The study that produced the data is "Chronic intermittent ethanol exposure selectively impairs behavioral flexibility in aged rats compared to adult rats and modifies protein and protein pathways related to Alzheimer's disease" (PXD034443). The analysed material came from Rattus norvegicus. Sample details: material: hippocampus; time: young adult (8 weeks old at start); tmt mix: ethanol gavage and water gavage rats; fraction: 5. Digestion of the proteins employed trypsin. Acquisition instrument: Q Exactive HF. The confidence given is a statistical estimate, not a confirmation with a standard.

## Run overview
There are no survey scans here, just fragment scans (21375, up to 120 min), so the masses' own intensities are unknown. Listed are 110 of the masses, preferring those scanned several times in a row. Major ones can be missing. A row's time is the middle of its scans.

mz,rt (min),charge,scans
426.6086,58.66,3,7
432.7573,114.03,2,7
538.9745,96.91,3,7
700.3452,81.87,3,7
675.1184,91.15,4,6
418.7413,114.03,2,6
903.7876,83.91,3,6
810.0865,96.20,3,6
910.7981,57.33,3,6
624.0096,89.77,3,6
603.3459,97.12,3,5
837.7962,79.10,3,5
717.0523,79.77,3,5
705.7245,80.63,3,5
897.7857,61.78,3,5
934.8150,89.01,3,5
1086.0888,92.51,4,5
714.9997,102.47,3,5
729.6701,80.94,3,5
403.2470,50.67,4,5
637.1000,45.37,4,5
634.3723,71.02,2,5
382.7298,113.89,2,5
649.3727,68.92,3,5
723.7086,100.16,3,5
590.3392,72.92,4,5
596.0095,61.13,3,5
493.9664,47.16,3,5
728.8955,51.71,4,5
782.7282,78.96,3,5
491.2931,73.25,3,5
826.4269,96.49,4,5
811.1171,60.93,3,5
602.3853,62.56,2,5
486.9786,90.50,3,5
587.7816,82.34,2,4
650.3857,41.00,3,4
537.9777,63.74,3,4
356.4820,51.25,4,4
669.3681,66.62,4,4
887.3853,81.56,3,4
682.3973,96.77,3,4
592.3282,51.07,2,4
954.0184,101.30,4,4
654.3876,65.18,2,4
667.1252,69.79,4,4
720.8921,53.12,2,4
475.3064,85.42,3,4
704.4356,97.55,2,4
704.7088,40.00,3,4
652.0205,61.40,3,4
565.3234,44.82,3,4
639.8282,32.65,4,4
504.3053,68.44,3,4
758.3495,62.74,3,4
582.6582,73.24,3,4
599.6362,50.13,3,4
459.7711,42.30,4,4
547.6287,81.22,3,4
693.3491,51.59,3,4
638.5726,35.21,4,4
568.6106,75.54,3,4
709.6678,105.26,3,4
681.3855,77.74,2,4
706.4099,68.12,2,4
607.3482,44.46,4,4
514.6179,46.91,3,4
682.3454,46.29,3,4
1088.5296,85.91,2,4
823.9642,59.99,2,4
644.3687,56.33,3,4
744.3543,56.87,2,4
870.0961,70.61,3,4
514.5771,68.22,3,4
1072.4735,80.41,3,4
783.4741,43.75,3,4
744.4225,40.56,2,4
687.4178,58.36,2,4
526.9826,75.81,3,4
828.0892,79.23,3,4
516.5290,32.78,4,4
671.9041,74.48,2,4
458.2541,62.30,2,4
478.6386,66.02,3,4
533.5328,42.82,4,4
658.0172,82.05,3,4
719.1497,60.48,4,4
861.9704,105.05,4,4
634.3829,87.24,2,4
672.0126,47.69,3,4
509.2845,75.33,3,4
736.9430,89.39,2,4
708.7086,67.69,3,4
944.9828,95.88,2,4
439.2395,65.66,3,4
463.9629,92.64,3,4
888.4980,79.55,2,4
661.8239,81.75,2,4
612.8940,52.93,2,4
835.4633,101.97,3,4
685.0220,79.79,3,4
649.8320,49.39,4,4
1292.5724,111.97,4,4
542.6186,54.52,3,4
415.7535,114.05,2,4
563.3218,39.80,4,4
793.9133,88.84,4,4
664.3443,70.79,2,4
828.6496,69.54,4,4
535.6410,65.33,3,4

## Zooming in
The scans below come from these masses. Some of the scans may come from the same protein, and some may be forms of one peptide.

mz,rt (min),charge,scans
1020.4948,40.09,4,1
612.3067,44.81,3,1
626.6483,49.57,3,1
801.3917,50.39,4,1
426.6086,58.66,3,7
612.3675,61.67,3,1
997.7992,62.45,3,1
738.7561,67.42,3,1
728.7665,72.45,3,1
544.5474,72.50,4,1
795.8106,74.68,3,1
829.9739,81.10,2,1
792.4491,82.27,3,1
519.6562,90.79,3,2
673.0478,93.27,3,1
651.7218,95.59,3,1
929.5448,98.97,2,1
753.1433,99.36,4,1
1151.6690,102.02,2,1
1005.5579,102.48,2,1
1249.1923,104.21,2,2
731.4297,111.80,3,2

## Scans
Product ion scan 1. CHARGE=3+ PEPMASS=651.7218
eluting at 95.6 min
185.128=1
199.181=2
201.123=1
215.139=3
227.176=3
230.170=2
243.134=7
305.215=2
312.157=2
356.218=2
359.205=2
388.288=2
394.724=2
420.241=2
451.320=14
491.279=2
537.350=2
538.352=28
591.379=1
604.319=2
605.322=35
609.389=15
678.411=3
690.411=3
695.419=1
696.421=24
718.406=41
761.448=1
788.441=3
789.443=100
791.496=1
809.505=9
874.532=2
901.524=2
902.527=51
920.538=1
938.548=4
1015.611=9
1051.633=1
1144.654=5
Assignments: 451.320 (y1 +K[TMTpro]), 538.352 (y2 +S), 609.389 (y3 +A), 696.421 (y4 +S), 809.505 (y5 +L), 938.548 (y6 +E), 1051.633 (y7 +L), 420.241 (b1 +[TMTpro]-D), 491.279 (b2 +A), 605.322 (b3 +N), 718.406 (b4 +I), 789.443 (b5 +A), 902.527 (b6 +L), 1015.611 (b7 +L), 1144.654 (b8 +E), 591.379 (y3-H2O), 678.411 (y4-H2O), 791.496 (y5-H2O), 920.538 (y6-H2O), 690.411 (a4), 761.448 (a5), 874.532 (a6), 185.128 (internal IA), 199.181 (internal LL-CO), 201.123 (internal LS), 215.139 (internal LE-CO), 227.176 (internal LL), 243.134 (internal LE), 356.218 (internal LLE), 305.215 (tag ion)
Proposed sequence: [TMTpro]-DANIALLELSASK[TMTpro]
ID confidence: 99%
Other possibilities: none

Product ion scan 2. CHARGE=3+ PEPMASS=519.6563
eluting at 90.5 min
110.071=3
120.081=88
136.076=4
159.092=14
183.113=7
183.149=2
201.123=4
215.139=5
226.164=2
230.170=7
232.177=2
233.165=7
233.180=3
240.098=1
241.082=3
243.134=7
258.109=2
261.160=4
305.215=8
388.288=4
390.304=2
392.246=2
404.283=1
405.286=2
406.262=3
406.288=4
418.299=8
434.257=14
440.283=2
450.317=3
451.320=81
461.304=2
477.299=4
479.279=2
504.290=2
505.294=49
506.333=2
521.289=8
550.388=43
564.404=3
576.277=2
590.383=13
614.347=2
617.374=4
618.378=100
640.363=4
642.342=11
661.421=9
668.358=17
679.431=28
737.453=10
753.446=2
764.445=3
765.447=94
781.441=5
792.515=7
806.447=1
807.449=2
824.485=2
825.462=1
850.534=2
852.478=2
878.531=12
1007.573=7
Assignments: 451.320 (y1 +K[TMTpro]), 226.164 (y1++), 550.388 (y2 +V), 679.431 (y3 +E), 792.515 (y4 +L), 434.257 (b1 +[TMTpro]-E), 505.294 (b2 +A), 618.378 (b3 +I), 765.447 (b4 +F), 878.531 (b5 +L), 1007.573 (b6 +E), 661.421 (y3-H2O), 406.262 (a1), 477.299 (a2), 590.383 (a3), 737.453 (a4), 850.534 (a5), 215.139 (internal LE-CO), 233.165 (internal IF-CO), 243.134 (internal LE), 261.160 (internal IF), 120.081 (imm. F), 305.215 (tag ion)
Proposed sequence: [TMTpro]-EAIFLEVK[TMTpro]
ID confidence: 99%
Other possibilities: none

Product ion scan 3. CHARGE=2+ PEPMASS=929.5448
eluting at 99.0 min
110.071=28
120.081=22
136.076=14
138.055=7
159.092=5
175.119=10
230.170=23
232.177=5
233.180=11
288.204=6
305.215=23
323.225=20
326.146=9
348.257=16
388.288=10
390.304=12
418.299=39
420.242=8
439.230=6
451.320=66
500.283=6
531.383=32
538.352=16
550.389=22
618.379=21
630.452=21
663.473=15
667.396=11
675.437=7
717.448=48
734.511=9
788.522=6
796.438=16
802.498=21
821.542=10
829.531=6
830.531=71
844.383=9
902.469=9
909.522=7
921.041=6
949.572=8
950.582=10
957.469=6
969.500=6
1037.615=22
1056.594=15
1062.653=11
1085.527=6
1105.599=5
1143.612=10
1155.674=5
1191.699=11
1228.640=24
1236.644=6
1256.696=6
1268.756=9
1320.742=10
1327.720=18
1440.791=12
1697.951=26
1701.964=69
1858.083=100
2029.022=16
Assignments: 451.320 (y1 +K[TMTpro]), 538.352 (y2 +S), 667.396 (y3 +E), 796.438 (y4 +E), 909.522 (y5 +I), 1056.594 (y6 +F), 1228.640 (y8 +GD), 1327.720 (y9 +V), 1440.791 (y10 +L), 418.299 (b1 +[TMTpro]-L), 531.383 (b2 +L), 630.452 (b3 +V), 802.498 (b5 +GD), 949.572 (b6 +F), 1062.653 (b7 +I), 1191.699 (b8 +E), 1320.742 (b9 +E), 390.304 (a1), 921.041 (precursor-NH3++), 1858.083 (precursor), 120.081 (imm. F), 305.215 (tag ion)
Proposed sequence: [TMTpro]-LLVGDFIEESK[TMTpro]
ID confidence: 99%
Other possibilities: none

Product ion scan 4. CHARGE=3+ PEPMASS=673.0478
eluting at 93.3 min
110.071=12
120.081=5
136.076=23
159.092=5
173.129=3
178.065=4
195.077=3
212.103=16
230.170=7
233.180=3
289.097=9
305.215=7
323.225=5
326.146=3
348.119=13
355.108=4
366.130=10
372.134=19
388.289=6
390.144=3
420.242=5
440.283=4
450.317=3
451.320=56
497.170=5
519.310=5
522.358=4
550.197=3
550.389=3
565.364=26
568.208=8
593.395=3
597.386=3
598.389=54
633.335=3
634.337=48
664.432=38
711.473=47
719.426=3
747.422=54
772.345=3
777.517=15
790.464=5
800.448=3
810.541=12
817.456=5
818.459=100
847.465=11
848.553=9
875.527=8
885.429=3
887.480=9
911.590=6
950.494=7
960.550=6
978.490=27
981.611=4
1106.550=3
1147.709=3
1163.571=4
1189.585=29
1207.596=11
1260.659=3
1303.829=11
Assignments: 451.320 (y1 +K[TMTpro]), 598.389 (y2 +F), 711.473 (y3 +L), 810.541 (y4 +V), 911.590 (y5 +T), 420.242 (b1 +[TMTpro]-D), 519.310 (b2 +V), 634.337 (b3 +D), 747.422 (b4 +L), 818.459 (b5 +A), 978.490 (b6 +C[Carbamidomethyl]), 1106.550 (b7 +Q), 1207.596 (b8 +T), 800.448 (b5-H2O), 1189.585 (b8-H2O), 719.426 (a4), 790.464 (a5), 950.494 (a6), 289.097 (internal C[Carbamidomethyl]Q), 372.134 (internal C[Carbamidomethyl]QT-H2O), 390.144 (internal C[Carbamidomethyl]QT), 120.081 (imm. F), 305.215 (tag ion)
Proposed sequence: [TMTpro]-DVDLAC[Carbamidomethyl]QTVLFK[TMTpro]
ID confidence: 99%
Other possibilities: none

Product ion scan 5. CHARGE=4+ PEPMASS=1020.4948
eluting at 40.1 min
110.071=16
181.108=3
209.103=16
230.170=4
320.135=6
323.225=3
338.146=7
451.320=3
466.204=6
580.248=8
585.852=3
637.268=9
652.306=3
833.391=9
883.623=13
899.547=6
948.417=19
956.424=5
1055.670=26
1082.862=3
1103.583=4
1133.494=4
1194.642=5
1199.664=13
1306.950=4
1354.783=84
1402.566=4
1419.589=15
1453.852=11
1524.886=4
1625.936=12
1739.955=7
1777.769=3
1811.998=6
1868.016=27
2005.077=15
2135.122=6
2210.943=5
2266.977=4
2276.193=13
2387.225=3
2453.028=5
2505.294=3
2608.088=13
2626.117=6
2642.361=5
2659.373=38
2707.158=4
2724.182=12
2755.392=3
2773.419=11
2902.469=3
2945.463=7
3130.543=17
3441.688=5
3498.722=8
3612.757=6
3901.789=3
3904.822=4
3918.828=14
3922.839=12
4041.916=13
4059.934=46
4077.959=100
Assignments: 451.320 (y1 +K[TMTpro]), 883.623 (y2 +K[TMTpro]), 1055.670 (y4 +GD), 585.852 (y5++ +D), 1354.783 (y7 +PS), 1453.852 (y8 +V), 1524.886 (y9 +A), 1625.936 (y10 +T), 1811.998 (y12 +AD), 2135.122 (y15 +EHG), 1103.583 (y16++ +A), 1082.862 (y27+++), 209.103 (b2 +HA), 338.146 (b3 +E), 466.204 (b4 +Q), 580.248 (b5 +N), 637.268 (b6 +G), 833.391 (b8 +PV), 948.417 (b9 +D), 1133.494 (b11 +GQ), 1419.589 (b14 +GDN), 2210.943 (b22), 2626.117 (b27), 2387.225 (y18-H2O), 2642.361 (y21-H2O), 320.135 (b3-H2O), 1402.566 (b14-NH3), 2608.088 (b27-H2O), 2707.158 (b28-H2O), 181.108 (a2), 110.071 (imm. H)
Proposed sequence: HAEQNGPVDGQGDNPGTQAAEHGADTAVPSDGDK[TMTpro]K[TMTpro]
ID confidence: 99%
Other possibilities: none

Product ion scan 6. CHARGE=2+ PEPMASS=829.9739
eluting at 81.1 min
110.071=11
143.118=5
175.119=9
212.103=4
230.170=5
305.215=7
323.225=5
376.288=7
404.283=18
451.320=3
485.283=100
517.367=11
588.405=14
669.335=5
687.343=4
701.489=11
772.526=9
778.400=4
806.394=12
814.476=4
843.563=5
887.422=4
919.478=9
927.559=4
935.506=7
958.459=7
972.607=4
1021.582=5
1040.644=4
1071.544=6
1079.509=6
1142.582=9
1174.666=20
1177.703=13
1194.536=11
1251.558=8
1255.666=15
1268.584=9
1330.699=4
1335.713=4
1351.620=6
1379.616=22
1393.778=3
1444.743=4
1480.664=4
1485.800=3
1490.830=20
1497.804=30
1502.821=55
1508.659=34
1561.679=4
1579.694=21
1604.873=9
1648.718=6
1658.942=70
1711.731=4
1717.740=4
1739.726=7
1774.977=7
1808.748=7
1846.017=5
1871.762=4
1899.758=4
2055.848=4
Assignments: 175.119 (y1 +R), 485.283 (y4 +PNV), 687.343 (y6 +SD), 887.422 (y8 +AE), 958.459 (y9 +A), 1071.544 (y10 +L), 1142.582 (y11 +A), 1255.666 (y12 +L), 404.283 (b1 +[TMTpro]-V), 517.367 (b2 +L), 588.405 (b3 +A), 701.489 (b4 +L), 772.526 (b5 +A), 843.563 (b6 +A), 972.607 (b7 +E), 1174.666 (b9 +SD), 669.335 (y6-H2O), 376.288 (a1), 1658.942 (precursor), 305.215 (tag ion)
Proposed sequence: [TMTpro]-VLALAAESDPNVR
ID confidence: 99%
Other possibilities: none

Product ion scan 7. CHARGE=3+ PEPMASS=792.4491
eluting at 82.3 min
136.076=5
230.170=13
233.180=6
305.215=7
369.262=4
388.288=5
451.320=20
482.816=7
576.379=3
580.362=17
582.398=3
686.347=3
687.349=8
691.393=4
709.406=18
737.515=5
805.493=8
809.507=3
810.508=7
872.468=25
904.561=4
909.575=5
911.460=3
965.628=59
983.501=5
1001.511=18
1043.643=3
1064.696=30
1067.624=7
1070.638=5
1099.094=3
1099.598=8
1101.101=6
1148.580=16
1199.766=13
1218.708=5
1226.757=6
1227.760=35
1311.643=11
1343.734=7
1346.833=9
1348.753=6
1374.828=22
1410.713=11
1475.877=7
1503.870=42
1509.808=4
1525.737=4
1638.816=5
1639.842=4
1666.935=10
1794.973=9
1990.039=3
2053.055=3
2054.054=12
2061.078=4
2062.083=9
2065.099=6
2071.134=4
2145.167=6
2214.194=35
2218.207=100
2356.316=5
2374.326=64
Assignments: 451.320 (y1 +K[TMTpro]), 580.362 (y2 +E), 709.406 (y3 +E), 872.468 (y4 +Y), 1001.511 (y5 +E), 1148.580 (y6 +F), 1311.643 (y7 +Y), 1410.713 (y8 +V), 1525.737 (y9 +D), 1638.816 (y10 +L), 737.515 (b1 +[TMTpro]-K[TMTpro]), 369.262 (b1++), 965.628 (b3 +LD), 1064.696 (b4 +V), 1227.760 (b5 +Y), 1374.828 (b6 +F), 1503.870 (b7 +E), 1666.935 (b8 +Y), 691.393 (y3-H2O), 983.501 (y5-H2O), 1199.766 (a5), 1346.833 (a6), 1475.877 (a7), 136.076 (imm. Y), 305.215 (tag ion)
Proposed sequence: [TMTpro]-K[TMTpro]LDVYFEYEEK[TMTpro]
ID confidence: 99%
Other possibilities: none

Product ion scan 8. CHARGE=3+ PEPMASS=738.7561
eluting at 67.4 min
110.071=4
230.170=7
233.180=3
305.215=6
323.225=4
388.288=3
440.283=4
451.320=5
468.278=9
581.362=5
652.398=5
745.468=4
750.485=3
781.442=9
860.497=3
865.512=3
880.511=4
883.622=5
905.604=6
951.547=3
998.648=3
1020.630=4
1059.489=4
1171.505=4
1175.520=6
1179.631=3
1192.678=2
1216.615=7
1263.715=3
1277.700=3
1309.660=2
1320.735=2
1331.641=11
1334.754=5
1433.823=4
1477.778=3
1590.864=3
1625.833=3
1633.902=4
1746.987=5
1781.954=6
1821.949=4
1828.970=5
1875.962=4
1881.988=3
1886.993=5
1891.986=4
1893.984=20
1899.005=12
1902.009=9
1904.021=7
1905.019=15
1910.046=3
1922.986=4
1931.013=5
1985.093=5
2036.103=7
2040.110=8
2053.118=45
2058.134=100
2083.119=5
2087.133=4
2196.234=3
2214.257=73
Assignments: 451.320 (y1 +K[TMTpro]), 883.622 (y2 +K[TMTpro]), 998.648 (y3 +D), 1192.678 (y5 +GD[Cation:Na]), 1263.715 (y6 +A), 1334.754 (y7 +A), 1433.823 (y8 +V), 1633.902 (y10 +AE), 1746.987 (y11 +L), 468.278 (b1 +[TMTpro]-Y), 581.362 (b2 +L), 652.398 (b3 +A), 781.442 (b4 +E), 880.511 (b5 +V), 951.547 (b6 +A), 1216.615 (b9 +AGD[Cation:Na]), 1331.641 (b10 +D), 440.283 (a1), 2214.257 (precursor), 305.215 (tag ion)
Proposed sequence: [TMTpro]-YLAEVAAGDDK[TMTpro]K[TMTpro] plus a sodium ion in place of a proton (+21.982 Da), site not determined
ID confidence: 90%
Other possibilities: none

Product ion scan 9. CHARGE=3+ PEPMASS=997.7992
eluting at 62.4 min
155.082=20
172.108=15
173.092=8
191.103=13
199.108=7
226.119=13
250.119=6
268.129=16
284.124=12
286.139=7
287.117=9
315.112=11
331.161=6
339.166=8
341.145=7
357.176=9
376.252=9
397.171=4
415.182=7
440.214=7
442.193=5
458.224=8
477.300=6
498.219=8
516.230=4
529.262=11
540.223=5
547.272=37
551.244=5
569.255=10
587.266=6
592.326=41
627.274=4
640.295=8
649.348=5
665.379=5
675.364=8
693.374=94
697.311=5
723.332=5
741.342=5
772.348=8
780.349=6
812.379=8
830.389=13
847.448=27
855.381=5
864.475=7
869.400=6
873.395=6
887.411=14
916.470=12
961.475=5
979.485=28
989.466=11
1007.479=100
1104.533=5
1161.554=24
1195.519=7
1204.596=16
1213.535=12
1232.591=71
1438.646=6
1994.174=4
Assignments: 191.103 (y2 +TA), 547.272 (y6), 830.389 (y9 +PGE), 887.411 (y10 +G), 376.252 (b1 +[TMTpro]-A), 477.300 (b2 +T), 592.326 (b3 +D), 693.374 (b4 +T), 847.448 (b6 +PG), 1007.479 (b7 +C[Carbamidomethyl]), 1104.533 (b8 +P), 1161.554 (b9 +G), 1232.591 (b10 +A), 173.092 (y2-H2O), 331.161 (y4-H2O), 529.262 (y6-H2O), 812.379 (y9-H2O), 869.400 (y10-H2O), 675.364 (b4-H2O), 989.466 (b7-H2O), 665.379 (a4), 979.485 (a7), 1204.596 (a10), 155.082 (internal PG), 199.108 (internal TP), 226.119 (internal PGA), 268.129 (internal PST-H2O), 284.124 (internal PGE), 286.139 (internal PST), 315.112 (internal PGC[Carbamidomethyl]), 341.145 (internal GPGE), 357.176 (internal APST), 415.182 (internal TDTP), 458.224 (internal PTSAT), 516.230 (internal PSTET), 540.223 (internal PGC[Carbamidomethyl]PGA), 569.255 (internal PGEPTS), 587.266 (internal PSTETA)
Proposed sequence: [TMTpro]-ATDTPGC[Carbamidomethyl]PGAPSTETAGQTGPGEPTSATA
ID confidence: 90%
Other possibilities: none

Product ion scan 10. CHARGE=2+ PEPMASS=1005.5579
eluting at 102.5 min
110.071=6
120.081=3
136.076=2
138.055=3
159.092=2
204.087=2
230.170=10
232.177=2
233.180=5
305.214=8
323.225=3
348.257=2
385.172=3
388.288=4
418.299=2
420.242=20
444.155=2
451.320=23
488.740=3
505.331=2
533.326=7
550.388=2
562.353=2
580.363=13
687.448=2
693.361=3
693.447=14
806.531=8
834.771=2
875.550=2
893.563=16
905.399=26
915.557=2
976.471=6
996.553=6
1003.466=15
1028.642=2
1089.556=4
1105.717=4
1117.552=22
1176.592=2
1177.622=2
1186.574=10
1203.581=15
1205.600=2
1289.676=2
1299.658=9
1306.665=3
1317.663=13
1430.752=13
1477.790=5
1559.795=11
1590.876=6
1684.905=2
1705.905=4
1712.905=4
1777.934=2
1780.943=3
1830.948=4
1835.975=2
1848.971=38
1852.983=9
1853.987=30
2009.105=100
Assignments: 451.320 (y1 +K[TMTpro]), 580.363 (y2 +E), 693.447 (y3 +L), 806.531 (y4 +L), 893.563 (y5 +S), 1105.717 (y7 +VL), 1477.790 (y10 +C[Carbamidomethyl]N[Ammonia-loss]D), 1590.876 (y11 +I), 420.242 (b1 +[TMTpro]-D), 533.326 (b2 +I), 693.361 (b3 +C[Carbamidomethyl]), 905.399 (b5 +N[Ammonia-loss]D), 1117.552 (b7 +VL), 1317.663 (b9 +SL), 1430.752 (b10 +L), 1559.795 (b11 +E), 562.353 (y2-H2O), 875.550 (y5-H2O), 1186.574 (b8-H2O), 1299.658 (b9-H2O), 505.331 (a2), 1089.556 (a7), 1289.676 (a9), 996.553 (precursor-H2O++), 305.214 (tag ion)
Proposed sequence: [TMTpro]-DIC[Carbamidomethyl]N[Ammonia-loss]DVLSLLEK[TMTpro]
ID confidence: 75%
Other possibilities: none

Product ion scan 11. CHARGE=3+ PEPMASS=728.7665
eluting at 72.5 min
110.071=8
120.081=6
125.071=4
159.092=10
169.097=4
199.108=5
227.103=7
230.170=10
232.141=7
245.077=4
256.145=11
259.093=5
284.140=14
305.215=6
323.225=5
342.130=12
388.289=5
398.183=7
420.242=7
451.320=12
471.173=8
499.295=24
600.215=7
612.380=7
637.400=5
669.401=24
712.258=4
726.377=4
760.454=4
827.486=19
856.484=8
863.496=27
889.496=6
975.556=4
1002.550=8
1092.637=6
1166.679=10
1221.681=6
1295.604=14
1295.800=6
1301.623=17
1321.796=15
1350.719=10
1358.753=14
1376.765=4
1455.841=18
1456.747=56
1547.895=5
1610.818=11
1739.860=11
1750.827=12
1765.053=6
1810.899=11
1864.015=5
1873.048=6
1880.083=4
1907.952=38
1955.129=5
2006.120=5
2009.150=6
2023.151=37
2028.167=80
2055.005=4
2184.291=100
Assignments: 451.320 (y1 +K[TMTpro]), 637.400 (y2 +W), 863.496 (y4 +PE), 1295.800 (y5 +K[TMTpro]), 1765.053 (y9), 420.242 (b1 +[TMTpro]-D), 760.454 (b4 +LQV), 889.496 (b5 +E), 1321.796 (b6 +K[TMTpro]), 1547.895 (b8 +PE), 2184.291 (precursor), 159.092 (imm. W), 305.215 (tag ion)
Proposed sequence: [TMTpro]-DLQVEK[TMTpro]PEWK[TMTpro]
ID confidence: 90%
Other possibilities: none

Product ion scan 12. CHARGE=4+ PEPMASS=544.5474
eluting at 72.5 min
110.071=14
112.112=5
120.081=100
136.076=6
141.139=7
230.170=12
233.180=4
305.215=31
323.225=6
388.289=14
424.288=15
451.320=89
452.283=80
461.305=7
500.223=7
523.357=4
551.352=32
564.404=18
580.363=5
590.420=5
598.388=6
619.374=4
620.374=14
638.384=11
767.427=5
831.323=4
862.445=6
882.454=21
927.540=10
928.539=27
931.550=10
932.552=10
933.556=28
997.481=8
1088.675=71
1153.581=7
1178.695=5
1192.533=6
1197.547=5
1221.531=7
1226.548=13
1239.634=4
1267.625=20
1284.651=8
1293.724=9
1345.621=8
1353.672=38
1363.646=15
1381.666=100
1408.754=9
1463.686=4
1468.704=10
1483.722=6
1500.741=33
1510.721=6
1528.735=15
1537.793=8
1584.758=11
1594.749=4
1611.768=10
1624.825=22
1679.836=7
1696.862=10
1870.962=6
Assignments: 451.320 (y1 +K[TMTpro]), 564.404 (y2 +L), 1178.695 (y7), 1293.724 (y8 +D), 1408.754 (y9 +D), 1537.793 (y10 +E), 1624.825 (y11 +S), 862.445 (y12++ +V), 452.283 (b1 +[TMTpro]-F), 551.352 (b2 +V), 638.384 (b3 +S), 767.427 (b4 +E), 882.454 (b5 +D), 997.481 (b6 +D), 1153.581 (b7 +R), 1267.625 (b8 +N), 1381.666 (b9 +N), 1528.735 (b10 +F), 1611.768 (b11 +T[Dehydrated]), 620.374 (b3-H2O), 1363.646 (b9-H2O), 1510.721 (b10-H2O), 1594.749 (b11-NH3), 424.288 (a1), 523.357 (a2), 1239.634 (a8), 1353.672 (a9), 1500.741 (a10), 500.223 (internal DRNN), 120.081 (imm. F), 305.215 (tag ion)
Proposed sequence: [TMTpro]-FVSEDDRNNFT[Dehydrated]LK[TMTpro]
ID confidence: 85%
Other possibilities: none

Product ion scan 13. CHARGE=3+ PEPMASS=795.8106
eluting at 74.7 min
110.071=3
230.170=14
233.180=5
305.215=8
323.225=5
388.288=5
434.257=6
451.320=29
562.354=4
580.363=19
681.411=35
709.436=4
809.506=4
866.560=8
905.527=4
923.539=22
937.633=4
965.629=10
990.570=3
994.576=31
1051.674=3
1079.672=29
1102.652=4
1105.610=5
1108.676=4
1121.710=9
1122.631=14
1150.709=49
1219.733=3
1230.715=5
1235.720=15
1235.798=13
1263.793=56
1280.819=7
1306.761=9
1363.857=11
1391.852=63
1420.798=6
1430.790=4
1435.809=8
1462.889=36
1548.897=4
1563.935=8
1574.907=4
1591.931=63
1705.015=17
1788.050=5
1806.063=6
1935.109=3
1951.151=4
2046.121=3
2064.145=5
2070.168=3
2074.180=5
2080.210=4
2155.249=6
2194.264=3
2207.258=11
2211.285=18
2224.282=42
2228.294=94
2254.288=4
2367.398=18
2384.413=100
Assignments: 451.320 (y1 +K[TMTpro]), 580.363 (y2 +E), 681.411 (y3 +T), 923.539 (y5 +EL), 994.576 (y6 +A), 1122.631 (y7 +Q), 1235.720 (y8 +L), 1306.761 (y9 +A), 1420.798 (y10 +N), 434.257 (b1 +[TMTpro]-E), 866.560 (b2 +K[TMTpro]), 965.629 (b3 +V), 1079.672 (b4 +N), 1150.709 (b5 +A), 1263.793 (b6 +L), 1391.852 (b7 +Q), 1462.889 (b8 +A), 1591.931 (b9 +E), 1705.015 (b10 +L), 1806.063 (b11 +T), 1935.109 (b12 +E), 562.354 (y2-H2O), 905.527 (y5-H2O), 1105.610 (y7-NH3), 1574.907 (b9-NH3), 1788.050 (b11-H2O), 937.633 (a3), 1051.674 (a4), 1235.798 (a6), 1363.857 (a7), 1563.935 (a9), 305.215 (tag ion)
Proposed sequence: [TMTpro]-EK[TMTpro]VNALQAELTEK[TMTpro]
ID confidence: 99%
Other possibilities: none

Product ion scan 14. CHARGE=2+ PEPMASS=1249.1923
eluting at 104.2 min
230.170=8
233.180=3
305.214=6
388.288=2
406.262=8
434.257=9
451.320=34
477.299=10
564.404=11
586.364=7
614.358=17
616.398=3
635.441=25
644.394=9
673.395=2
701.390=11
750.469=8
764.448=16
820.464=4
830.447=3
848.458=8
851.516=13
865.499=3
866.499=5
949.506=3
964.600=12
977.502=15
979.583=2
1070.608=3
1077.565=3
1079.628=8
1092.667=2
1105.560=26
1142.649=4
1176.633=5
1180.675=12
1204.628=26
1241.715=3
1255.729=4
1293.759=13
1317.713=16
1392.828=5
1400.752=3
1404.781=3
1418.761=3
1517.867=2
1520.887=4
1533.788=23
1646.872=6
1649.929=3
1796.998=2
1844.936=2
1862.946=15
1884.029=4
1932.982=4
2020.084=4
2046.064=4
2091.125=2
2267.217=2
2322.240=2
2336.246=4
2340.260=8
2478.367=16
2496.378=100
Assignments: 451.320 (y1 +K[TMTpro]), 564.404 (y2 +I), 635.441 (y3 +A), 750.469 (y4 +D), 851.516 (y5 +T), 964.600 (y6 +I), 1079.628 (y7 +D), 1180.675 (y8 +T), 1293.759 (y9 +L), 1392.828 (y10 +V), 1520.887 (y11 +Q), 1649.929 (y12 +E), 1796.998 (y13 +F), 1884.029 (y14 +S), 406.262 (b1 +[TMTpro]-T), 477.299 (b2 +A), 614.358 (b3 +H), 701.390 (b4 +S), 848.458 (b5 +F), 977.502 (b6 +E), 1105.560 (b7 +Q), 1204.628 (b8 +V), 1317.713 (b9 +L), 1418.761 (b10 +T), 1533.788 (b11 +D), 1646.872 (b12 +I), 1862.946 (b14 +TD), 830.447 (b5-H2O), 1400.752 (b10-H2O), 1844.936 (b14-H2O), 586.364 (a3), 673.395 (a4), 820.464 (a5), 949.506 (a6), 1077.565 (a7), 1176.633 (a8), 305.214 (tag ion)
Proposed sequence: [TMTpro]-TAHSFEQVLTDITDAIK[TMTpro]
ID confidence: 99%
Other possibilities: none

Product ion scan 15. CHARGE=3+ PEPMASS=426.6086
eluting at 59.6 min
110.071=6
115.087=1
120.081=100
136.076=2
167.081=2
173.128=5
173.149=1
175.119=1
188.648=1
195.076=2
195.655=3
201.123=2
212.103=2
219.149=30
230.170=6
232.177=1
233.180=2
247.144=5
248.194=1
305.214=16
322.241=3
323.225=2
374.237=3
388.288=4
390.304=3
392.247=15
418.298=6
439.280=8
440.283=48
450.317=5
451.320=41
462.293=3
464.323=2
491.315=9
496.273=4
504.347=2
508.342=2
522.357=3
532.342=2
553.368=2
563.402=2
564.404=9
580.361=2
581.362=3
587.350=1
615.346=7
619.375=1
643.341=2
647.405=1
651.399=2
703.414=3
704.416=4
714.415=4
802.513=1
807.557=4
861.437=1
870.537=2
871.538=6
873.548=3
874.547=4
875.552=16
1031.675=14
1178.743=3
Assignments: nothing assigned
Proposed sequence: none found

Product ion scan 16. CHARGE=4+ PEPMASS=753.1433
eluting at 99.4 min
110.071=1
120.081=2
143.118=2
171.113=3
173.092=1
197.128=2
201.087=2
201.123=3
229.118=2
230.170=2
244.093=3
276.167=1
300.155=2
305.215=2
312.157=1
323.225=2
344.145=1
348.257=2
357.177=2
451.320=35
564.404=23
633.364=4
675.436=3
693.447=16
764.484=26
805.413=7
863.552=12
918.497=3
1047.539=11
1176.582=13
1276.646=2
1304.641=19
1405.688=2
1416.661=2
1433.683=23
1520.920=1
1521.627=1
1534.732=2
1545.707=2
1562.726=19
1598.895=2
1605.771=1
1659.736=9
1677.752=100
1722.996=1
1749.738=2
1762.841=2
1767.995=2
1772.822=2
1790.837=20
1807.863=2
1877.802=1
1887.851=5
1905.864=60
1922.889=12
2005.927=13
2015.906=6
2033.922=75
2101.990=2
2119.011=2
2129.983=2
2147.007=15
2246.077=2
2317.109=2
Assignments: 451.320 (y1 +K[TMTpro]), 564.404 (y2 +I), 693.447 (y3 +E), 764.484 (y4 +A), 863.552 (y5 +V), 633.364 (b3 +[TMTpro]-RGD), 805.413 (b5 +GD), 918.497 (b6 +L), 1047.539 (b7 +E), 1176.582 (b8 +E), 1304.641 (b9 +Q), 1433.683 (b10 +E), 1562.726 (b11 +E), 1677.752 (b12 +D), 1790.837 (b13 +I), 1905.864 (b14 +D), 2033.922 (b15 +Q), 2147.007 (b16 +I), 2246.077 (b17 +V), 2317.109 (b18 +A), 675.436 (y3-H2O), 1416.661 (b10-NH3), 1545.707 (b11-NH3), 1659.736 (b12-H2O), 1772.822 (b13-H2O), 1887.851 (b14-H2O), 2015.906 (b15-H2O), 2129.983 (b16-NH3), 1276.646 (a9), 1405.688 (a10), 1534.732 (a11), 1762.841 (a13), 2005.927 (a15), 2119.011 (a16), 143.118 (internal VA-CO), 171.113 (internal VA), 173.092 (internal AE-CO), 201.087 (internal AE), 201.123 (internal DL-CO), 229.118 (internal DL), 244.093 (internal DQ), 300.155 (internal VAE), 344.145 (internal DID), 357.177 (internal IDQ), 305.215 (tag ion)
Proposed sequence: [TMTpro]-RGDGDLEEQEEDIDQIVAEIK[TMTpro]
ID confidence: 99%
Other possibilities: none

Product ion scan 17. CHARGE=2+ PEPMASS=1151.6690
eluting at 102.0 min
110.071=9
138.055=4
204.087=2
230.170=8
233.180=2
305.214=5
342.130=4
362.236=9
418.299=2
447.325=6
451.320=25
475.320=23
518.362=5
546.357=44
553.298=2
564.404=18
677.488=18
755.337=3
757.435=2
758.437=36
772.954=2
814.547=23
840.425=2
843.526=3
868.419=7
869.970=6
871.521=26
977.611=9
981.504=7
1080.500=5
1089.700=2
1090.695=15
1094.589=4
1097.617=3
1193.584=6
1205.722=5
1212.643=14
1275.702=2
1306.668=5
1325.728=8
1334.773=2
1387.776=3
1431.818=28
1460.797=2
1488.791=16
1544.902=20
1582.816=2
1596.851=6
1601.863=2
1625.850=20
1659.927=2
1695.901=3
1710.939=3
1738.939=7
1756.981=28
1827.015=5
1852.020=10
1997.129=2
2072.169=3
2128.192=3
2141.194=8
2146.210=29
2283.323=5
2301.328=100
Assignments: 451.320 (y1 +K[TMTpro]), 564.404 (y2 +I), 677.488 (y3 +L), 814.547 (y4 +H), 977.611 (y5 +Y), 1090.695 (y6 +L), 1205.722 (y7 +D), 1334.773 (y8 +E), 1431.818 (y9 +P), 1544.902 (y10 +L), 772.954 (y10++), 1659.927 (y11 +D), 1756.981 (y12 +P), 362.236 (b1 +[TMTpro]-G), 475.320 (b2 +L), 546.357 (b3 +A), 758.437 (b5 +PD), 871.521 (b6 +L), 1097.617 (b8 +PE), 1212.643 (b9 +D), 1325.728 (b10 +L), 1488.791 (b11 +Y), 1625.850 (b12 +H), 1738.939 (b13 +L), 869.970 (b13++), 1852.020 (b14 +I), 447.325 (a2), 518.362 (a3), 843.526 (a6), 1460.797 (a11), 1710.939 (a13), 342.130 (internal PED), 755.337 (internal PEDLYH), 110.071 (imm. H), 305.214 (tag ion)
Proposed sequence: [TMTpro]-GLAPDLPEDLYHLIK[TMTpro]
ID confidence: 99%
Other possibilities: none

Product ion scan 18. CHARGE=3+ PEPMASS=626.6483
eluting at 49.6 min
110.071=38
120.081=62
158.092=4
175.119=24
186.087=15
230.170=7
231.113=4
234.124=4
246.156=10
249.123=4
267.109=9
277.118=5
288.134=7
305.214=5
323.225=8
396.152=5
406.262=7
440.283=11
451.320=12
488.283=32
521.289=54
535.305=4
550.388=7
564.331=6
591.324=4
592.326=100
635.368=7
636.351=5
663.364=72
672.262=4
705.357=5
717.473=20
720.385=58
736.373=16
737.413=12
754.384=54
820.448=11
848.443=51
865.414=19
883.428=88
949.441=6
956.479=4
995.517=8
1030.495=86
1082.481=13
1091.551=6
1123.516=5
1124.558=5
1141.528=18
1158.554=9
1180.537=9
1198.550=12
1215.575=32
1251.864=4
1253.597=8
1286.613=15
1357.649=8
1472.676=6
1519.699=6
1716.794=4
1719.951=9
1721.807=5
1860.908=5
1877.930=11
Assignments: 175.119 (y1 +R), 246.156 (y2 +A), 488.283 (y4 +EL), 754.384 (y6 +EH), 883.428 (y7 +E), 1030.495 (y8 +F), 1158.554 (y9 +Q), 1215.575 (y10 +G), 1286.613 (y11 +A), 1357.649 (y12 +A), 1472.676 (y13 +D), 406.262 (b1 +[TMTpro]-T), 521.289 (b2 +D), 592.326 (b3 +A), 663.364 (b4 +A), 720.385 (b5 +G), 848.443 (b6 +Q), 995.517 (b7 +F), 1124.558 (b8 +E), 1253.597 (b9 +E), 1519.699 (b11 +HE), 158.092 (y1-NH3), 736.373 (y6-H2O), 865.414 (y7-H2O), 1141.528 (y9-NH3), 1198.550 (y10-NH3), 564.331 (a3), 635.368 (a4), 820.448 (a6), 1877.930 (precursor), 186.087 (internal GQ), 249.123 (internal FE-CO), 267.109 (internal EH), 277.118 (internal FE), 396.152 (internal EEH), 110.071 (imm. H), 120.081 (imm. F), 305.214 (tag ion)
Proposed sequence: [TMTpro]-TDAAGQFEEHELAR
ID confidence: 99%
Other possibilities: none

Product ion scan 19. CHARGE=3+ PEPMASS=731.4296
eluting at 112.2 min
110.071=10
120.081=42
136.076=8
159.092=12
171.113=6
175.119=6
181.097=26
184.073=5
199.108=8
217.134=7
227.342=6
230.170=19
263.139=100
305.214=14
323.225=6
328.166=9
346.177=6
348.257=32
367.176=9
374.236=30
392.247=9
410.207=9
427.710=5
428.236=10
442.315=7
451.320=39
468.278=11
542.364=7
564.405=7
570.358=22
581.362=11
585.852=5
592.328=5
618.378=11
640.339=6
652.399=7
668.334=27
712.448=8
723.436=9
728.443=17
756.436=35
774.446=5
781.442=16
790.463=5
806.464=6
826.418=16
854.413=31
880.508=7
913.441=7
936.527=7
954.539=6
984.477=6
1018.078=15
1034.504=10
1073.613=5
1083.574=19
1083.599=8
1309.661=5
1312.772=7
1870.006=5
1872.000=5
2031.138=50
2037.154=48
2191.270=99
Relative to scan 8, this peptide measures about 21.98 Da lighter. The peaks in common include scan 8's b1, b2, b3, b4, b5 and y1. Moved by the same mass: scan 8's b10 to 1309.661, y7 to 1312.772.
Assignments: 451.320 (y1 +K[TMTpro]), 442.315 (y2++ +K[TMTpro]), 585.852 (y5++ +GDD), 1312.772 (y7 +AA), 806.464 (y10++ +AEV), 468.278 (b1 +[TMTpro]-Y), 581.362 (b2 +L), 652.399 (b3 +A), 781.442 (b4 +E), 880.508 (b5 +V), 1309.661 (b10), 136.076 (imm. Y), 305.214 (tag ion)
Proposed sequence: [TMTpro]-YLAEVAAGDDK[TMTpro]K[TMTpro]
ID confidence: 90%
Other possibilities: none

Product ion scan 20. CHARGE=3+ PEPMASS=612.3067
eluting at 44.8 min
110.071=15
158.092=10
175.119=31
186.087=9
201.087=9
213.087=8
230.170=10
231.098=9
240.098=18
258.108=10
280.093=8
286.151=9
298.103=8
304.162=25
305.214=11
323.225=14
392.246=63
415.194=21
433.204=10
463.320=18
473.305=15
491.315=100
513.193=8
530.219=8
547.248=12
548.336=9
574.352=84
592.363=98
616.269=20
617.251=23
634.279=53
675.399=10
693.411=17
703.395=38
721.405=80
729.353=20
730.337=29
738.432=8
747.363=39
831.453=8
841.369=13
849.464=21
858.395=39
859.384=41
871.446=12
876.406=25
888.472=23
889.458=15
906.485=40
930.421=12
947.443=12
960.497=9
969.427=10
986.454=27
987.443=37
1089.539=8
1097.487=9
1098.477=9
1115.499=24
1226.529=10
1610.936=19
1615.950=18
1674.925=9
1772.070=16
Assignments: 175.119 (y1 +R), 304.162 (y2 +E), 433.204 (y3 +E), 547.248 (y4 +N), 634.279 (y5 +S), 747.363 (y6 +L), 858.395 (y7 +E[Dehydrated]), 986.454 (y9 +GA), 392.246 (b1 +[TMTpro]-S), 491.315 (b2 +V), 592.363 (b3 +T), 721.405 (b4 +E), 849.464 (b5 +Q), 906.485 (b6 +G), 158.092 (y1-NH3), 286.151 (y2-H2O), 415.194 (y3-H2O), 530.219 (y4-NH3), 616.269 (y5-H2O), 617.251 (y5-NH3), 729.353 (y6-H2O), 730.337 (y6-NH3), 841.369 (y7-NH3), 969.427 (y9-NH3), 1097.487 (y10-NH3), 1226.529 (y11-NH3), 473.305 (b2-H2O), 574.352 (b3-H2O), 703.395 (b4-H2O), 831.453 (b5-H2O), 888.472 (b6-H2O), 889.458 (b6-NH3), 960.497 (b7-NH3), 463.320 (a2), 693.411 (a4), 186.087 (internal QG), 213.087 (internal TE-H2O), 231.098 (internal TE), 240.098 (internal GAE[Dehydrated]), 258.108 (internal EQ), 305.214 (tag ion)
Proposed sequence: [TMTpro]-SVTEQGAE[Dehydrated]LSNEER
ID confidence: 75%
Other possibilities: none

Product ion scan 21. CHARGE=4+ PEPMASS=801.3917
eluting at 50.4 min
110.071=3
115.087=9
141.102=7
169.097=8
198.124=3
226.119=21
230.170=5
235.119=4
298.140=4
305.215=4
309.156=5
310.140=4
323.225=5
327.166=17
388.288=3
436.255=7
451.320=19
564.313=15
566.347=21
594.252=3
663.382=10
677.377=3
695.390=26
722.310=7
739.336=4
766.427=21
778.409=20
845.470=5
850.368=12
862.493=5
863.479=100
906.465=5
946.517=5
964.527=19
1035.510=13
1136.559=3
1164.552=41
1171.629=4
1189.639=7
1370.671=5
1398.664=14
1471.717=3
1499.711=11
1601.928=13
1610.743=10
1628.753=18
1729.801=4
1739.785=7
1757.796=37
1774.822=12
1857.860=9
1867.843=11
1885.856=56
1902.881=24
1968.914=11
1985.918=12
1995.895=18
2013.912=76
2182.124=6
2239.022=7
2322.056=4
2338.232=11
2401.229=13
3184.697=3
Assignments: 451.320 (y1 +K[TMTpro]), 566.347 (y2 +N[Deamidated]), 695.390 (y3 +E), 766.427 (y4 +A), 863.479 (y5 +P), 964.527 (y6 +T), 1189.639 (y8 +PQ), 436.255 (b1 +[TMTpro]-M), 564.313 (b2 +Q), 663.382 (b3 +V), 778.409 (b4 +D), 906.465 (b5 +Q), 1035.510 (b6 +E), 1164.552 (b7 +E), 1398.664 (b9 +PH), 1499.711 (b10 +T), 1628.753 (b11 +E), 1757.796 (b12 +E), 1885.856 (b13 +Q), 2013.912 (b14 +Q), 2239.022 (b16 +PQ), 677.377 (y3-H2O), 845.470 (y5-H2O), 946.517 (y6-H2O), 1171.629 (y8-H2O), 1610.743 (b11-H2O), 1739.785 (b12-H2O), 1867.843 (b13-H2O), 1995.895 (b14-H2O), 2322.056 (b17-H2O), 1136.559 (a7), 1370.671 (a9), 1471.717 (a10), 1729.801 (a12), 1857.860 (a13), 1985.918 (a14), 141.102 (internal PA-CO), 169.097 (internal PA), 198.124 (internal QP-CO), 226.119 (internal QP), 235.119 (internal PH), 298.140 (internal PAE), 309.156 (internal PQT-H2O), 327.166 (internal PQT), 594.252 (internal PHTEE), 722.310 (internal PHTEEQ), 110.071 (imm. H), 305.215 (tag ion)
Proposed sequence: [TMTpro]-MQVDQEEPHTEEQQPQTPAEN[Deamidated]K[TMTpro]
ID confidence: 99%
Other possibilities: none

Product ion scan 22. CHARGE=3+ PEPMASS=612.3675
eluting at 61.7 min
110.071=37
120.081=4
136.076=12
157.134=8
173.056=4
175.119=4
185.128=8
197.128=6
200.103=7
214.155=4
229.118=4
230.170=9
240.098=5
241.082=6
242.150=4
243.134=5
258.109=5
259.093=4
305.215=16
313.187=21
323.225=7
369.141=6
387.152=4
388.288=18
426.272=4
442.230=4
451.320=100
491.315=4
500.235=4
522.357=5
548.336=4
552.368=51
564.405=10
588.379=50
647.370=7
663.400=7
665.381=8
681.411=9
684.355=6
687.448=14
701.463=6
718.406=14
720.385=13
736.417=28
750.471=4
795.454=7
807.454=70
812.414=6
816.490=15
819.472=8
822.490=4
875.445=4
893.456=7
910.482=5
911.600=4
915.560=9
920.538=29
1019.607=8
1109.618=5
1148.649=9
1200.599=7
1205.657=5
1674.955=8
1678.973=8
Assignments: 451.320 (y1 +K[TMTpro]), 588.379 (y2 +H), 687.448 (y3 +V), 816.490 (y4 +E), 915.560 (y5 +V), 491.315 (b2 +[TMTpro]-SV), 665.381 (b4 +SS), 736.417 (b5 +A), 807.454 (b6 +A), 920.538 (b7 +L), 1019.607 (b8 +V), 1148.649 (b9 +E), 647.370 (b4-H2O), 718.406 (b5-H2O), 157.134 (internal AL-CO), 185.128 (internal AL), 229.118 (internal VE), 110.071 (imm. H), 305.215 (tag ion)
Proposed sequence: [TMTpro]-SVSSAALVEVHK[TMTpro]
ID confidence: 99%
Other possibilities: none

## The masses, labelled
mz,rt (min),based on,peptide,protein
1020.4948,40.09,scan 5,HAEQNGPVDGQGDNPGTQAAEHGADTAVPSDGDK[TMTpro]K[TMTpro],Hspa4
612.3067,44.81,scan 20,[TMTpro]-SVTEQGAE[Dehydrated]LSNEER (uncertain),"Ywhaz, if the peptide is right"
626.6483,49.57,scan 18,[TMTpro]-TDAAGQFEEHELAR,Vps13d
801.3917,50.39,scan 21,[TMTpro]-MQVDQEEPHTEEQQPQTPAEN[Deamidated]K[TMTpro],Hspa4
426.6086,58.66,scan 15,no label,-
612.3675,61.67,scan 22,[TMTpro]-SVSSAALVEVHK[TMTpro],Hspa4
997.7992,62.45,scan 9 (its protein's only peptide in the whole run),[TMTpro]-ATDTPGC[Carbamidomethyl]PGAPSTETAGQTGPGEPTSATA,Txlna (rests on one peptide)
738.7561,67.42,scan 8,[TMTpro]-YLAEVAAGDDK[TMTpro]K[TMTpro] + a sodium ion in place of a proton (+21.982 Da) (site open),Ywhaz
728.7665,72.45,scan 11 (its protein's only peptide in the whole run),[TMTpro]-DLQVEK[TMTpro]PEWK[TMTpro],Zc3h12b (rests on one peptide)
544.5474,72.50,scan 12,[TMTpro]-FVSEDDRNNFT[Dehydrated]LK[TMTpro],Hspa4
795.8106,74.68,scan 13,[TMTpro]-EK[TMTpro]VNALQAELTEK[TMTpro],Erc2
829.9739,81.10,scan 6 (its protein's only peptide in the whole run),[TMTpro]-VLALAAESDPNVR,Nrxn2 (rests on one peptide)
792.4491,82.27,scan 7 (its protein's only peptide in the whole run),[TMTpro]-K[TMTpro]LDVYFEYEEK[TMTpro],Scfd1 (rests on one peptide)
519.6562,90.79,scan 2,[TMTpro]-EAIFLEVK[TMTpro],Vps13d
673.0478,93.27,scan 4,[TMTpro]-DVDLAC[Carbamidomethyl]QTVLFK[TMTpro],Adgrb2
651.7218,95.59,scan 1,[TMTpro]-DANIALLELSASK[TMTpro],Erc2
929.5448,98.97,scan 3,[TMTpro]-LLVGDFIEESK[TMTpro],Vps13d
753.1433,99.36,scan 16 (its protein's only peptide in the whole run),[TMTpro]-RGDGDLEEQEEDIDQIVAEIK[TMTpro],Apba2 (rests on one peptide)
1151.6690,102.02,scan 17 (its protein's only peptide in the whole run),[TMTpro]-GLAPDLPEDLYHLIK[TMTpro],Rps13 (rests on one peptide)
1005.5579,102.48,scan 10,[TMTpro]-DIC[Carbamidomethyl]N[Ammonia-loss]DVLSLLEK[TMTpro] (uncertain),"Ywhaz, if the peptide is right"
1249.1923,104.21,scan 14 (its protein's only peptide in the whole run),[TMTpro]-TAHSFEQVLTDITDAIK[TMTpro],Dclk1 (rests on one peptide)
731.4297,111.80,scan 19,[TMTpro]-YLAEVAAGDDK[TMTpro]K[TMTpro],Ywhaz

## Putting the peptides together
- Scans 1 and 13: 2 peptides of ERC protein 2 (Erc2, Q8K3M6). These scans cover residues 627-639 and 867-879 of its 957 residues.
- Scans 2, 3 and 18: 3 peptides of Vacuolar protein sorting 13 homolog D (Vps13d, A0A8I6GHP9). These scans cover residues 696-706, 3304-3317 and 4298-4305 of its 4390 residues.
- Scans 5, 12, 21 and 22: 4 peptides of Heat shock 70 kDa protein 4 (Hspa4, O88600). These scans cover residues 491-502, 522-543, 639-651 and 799-833 of its 840 residues.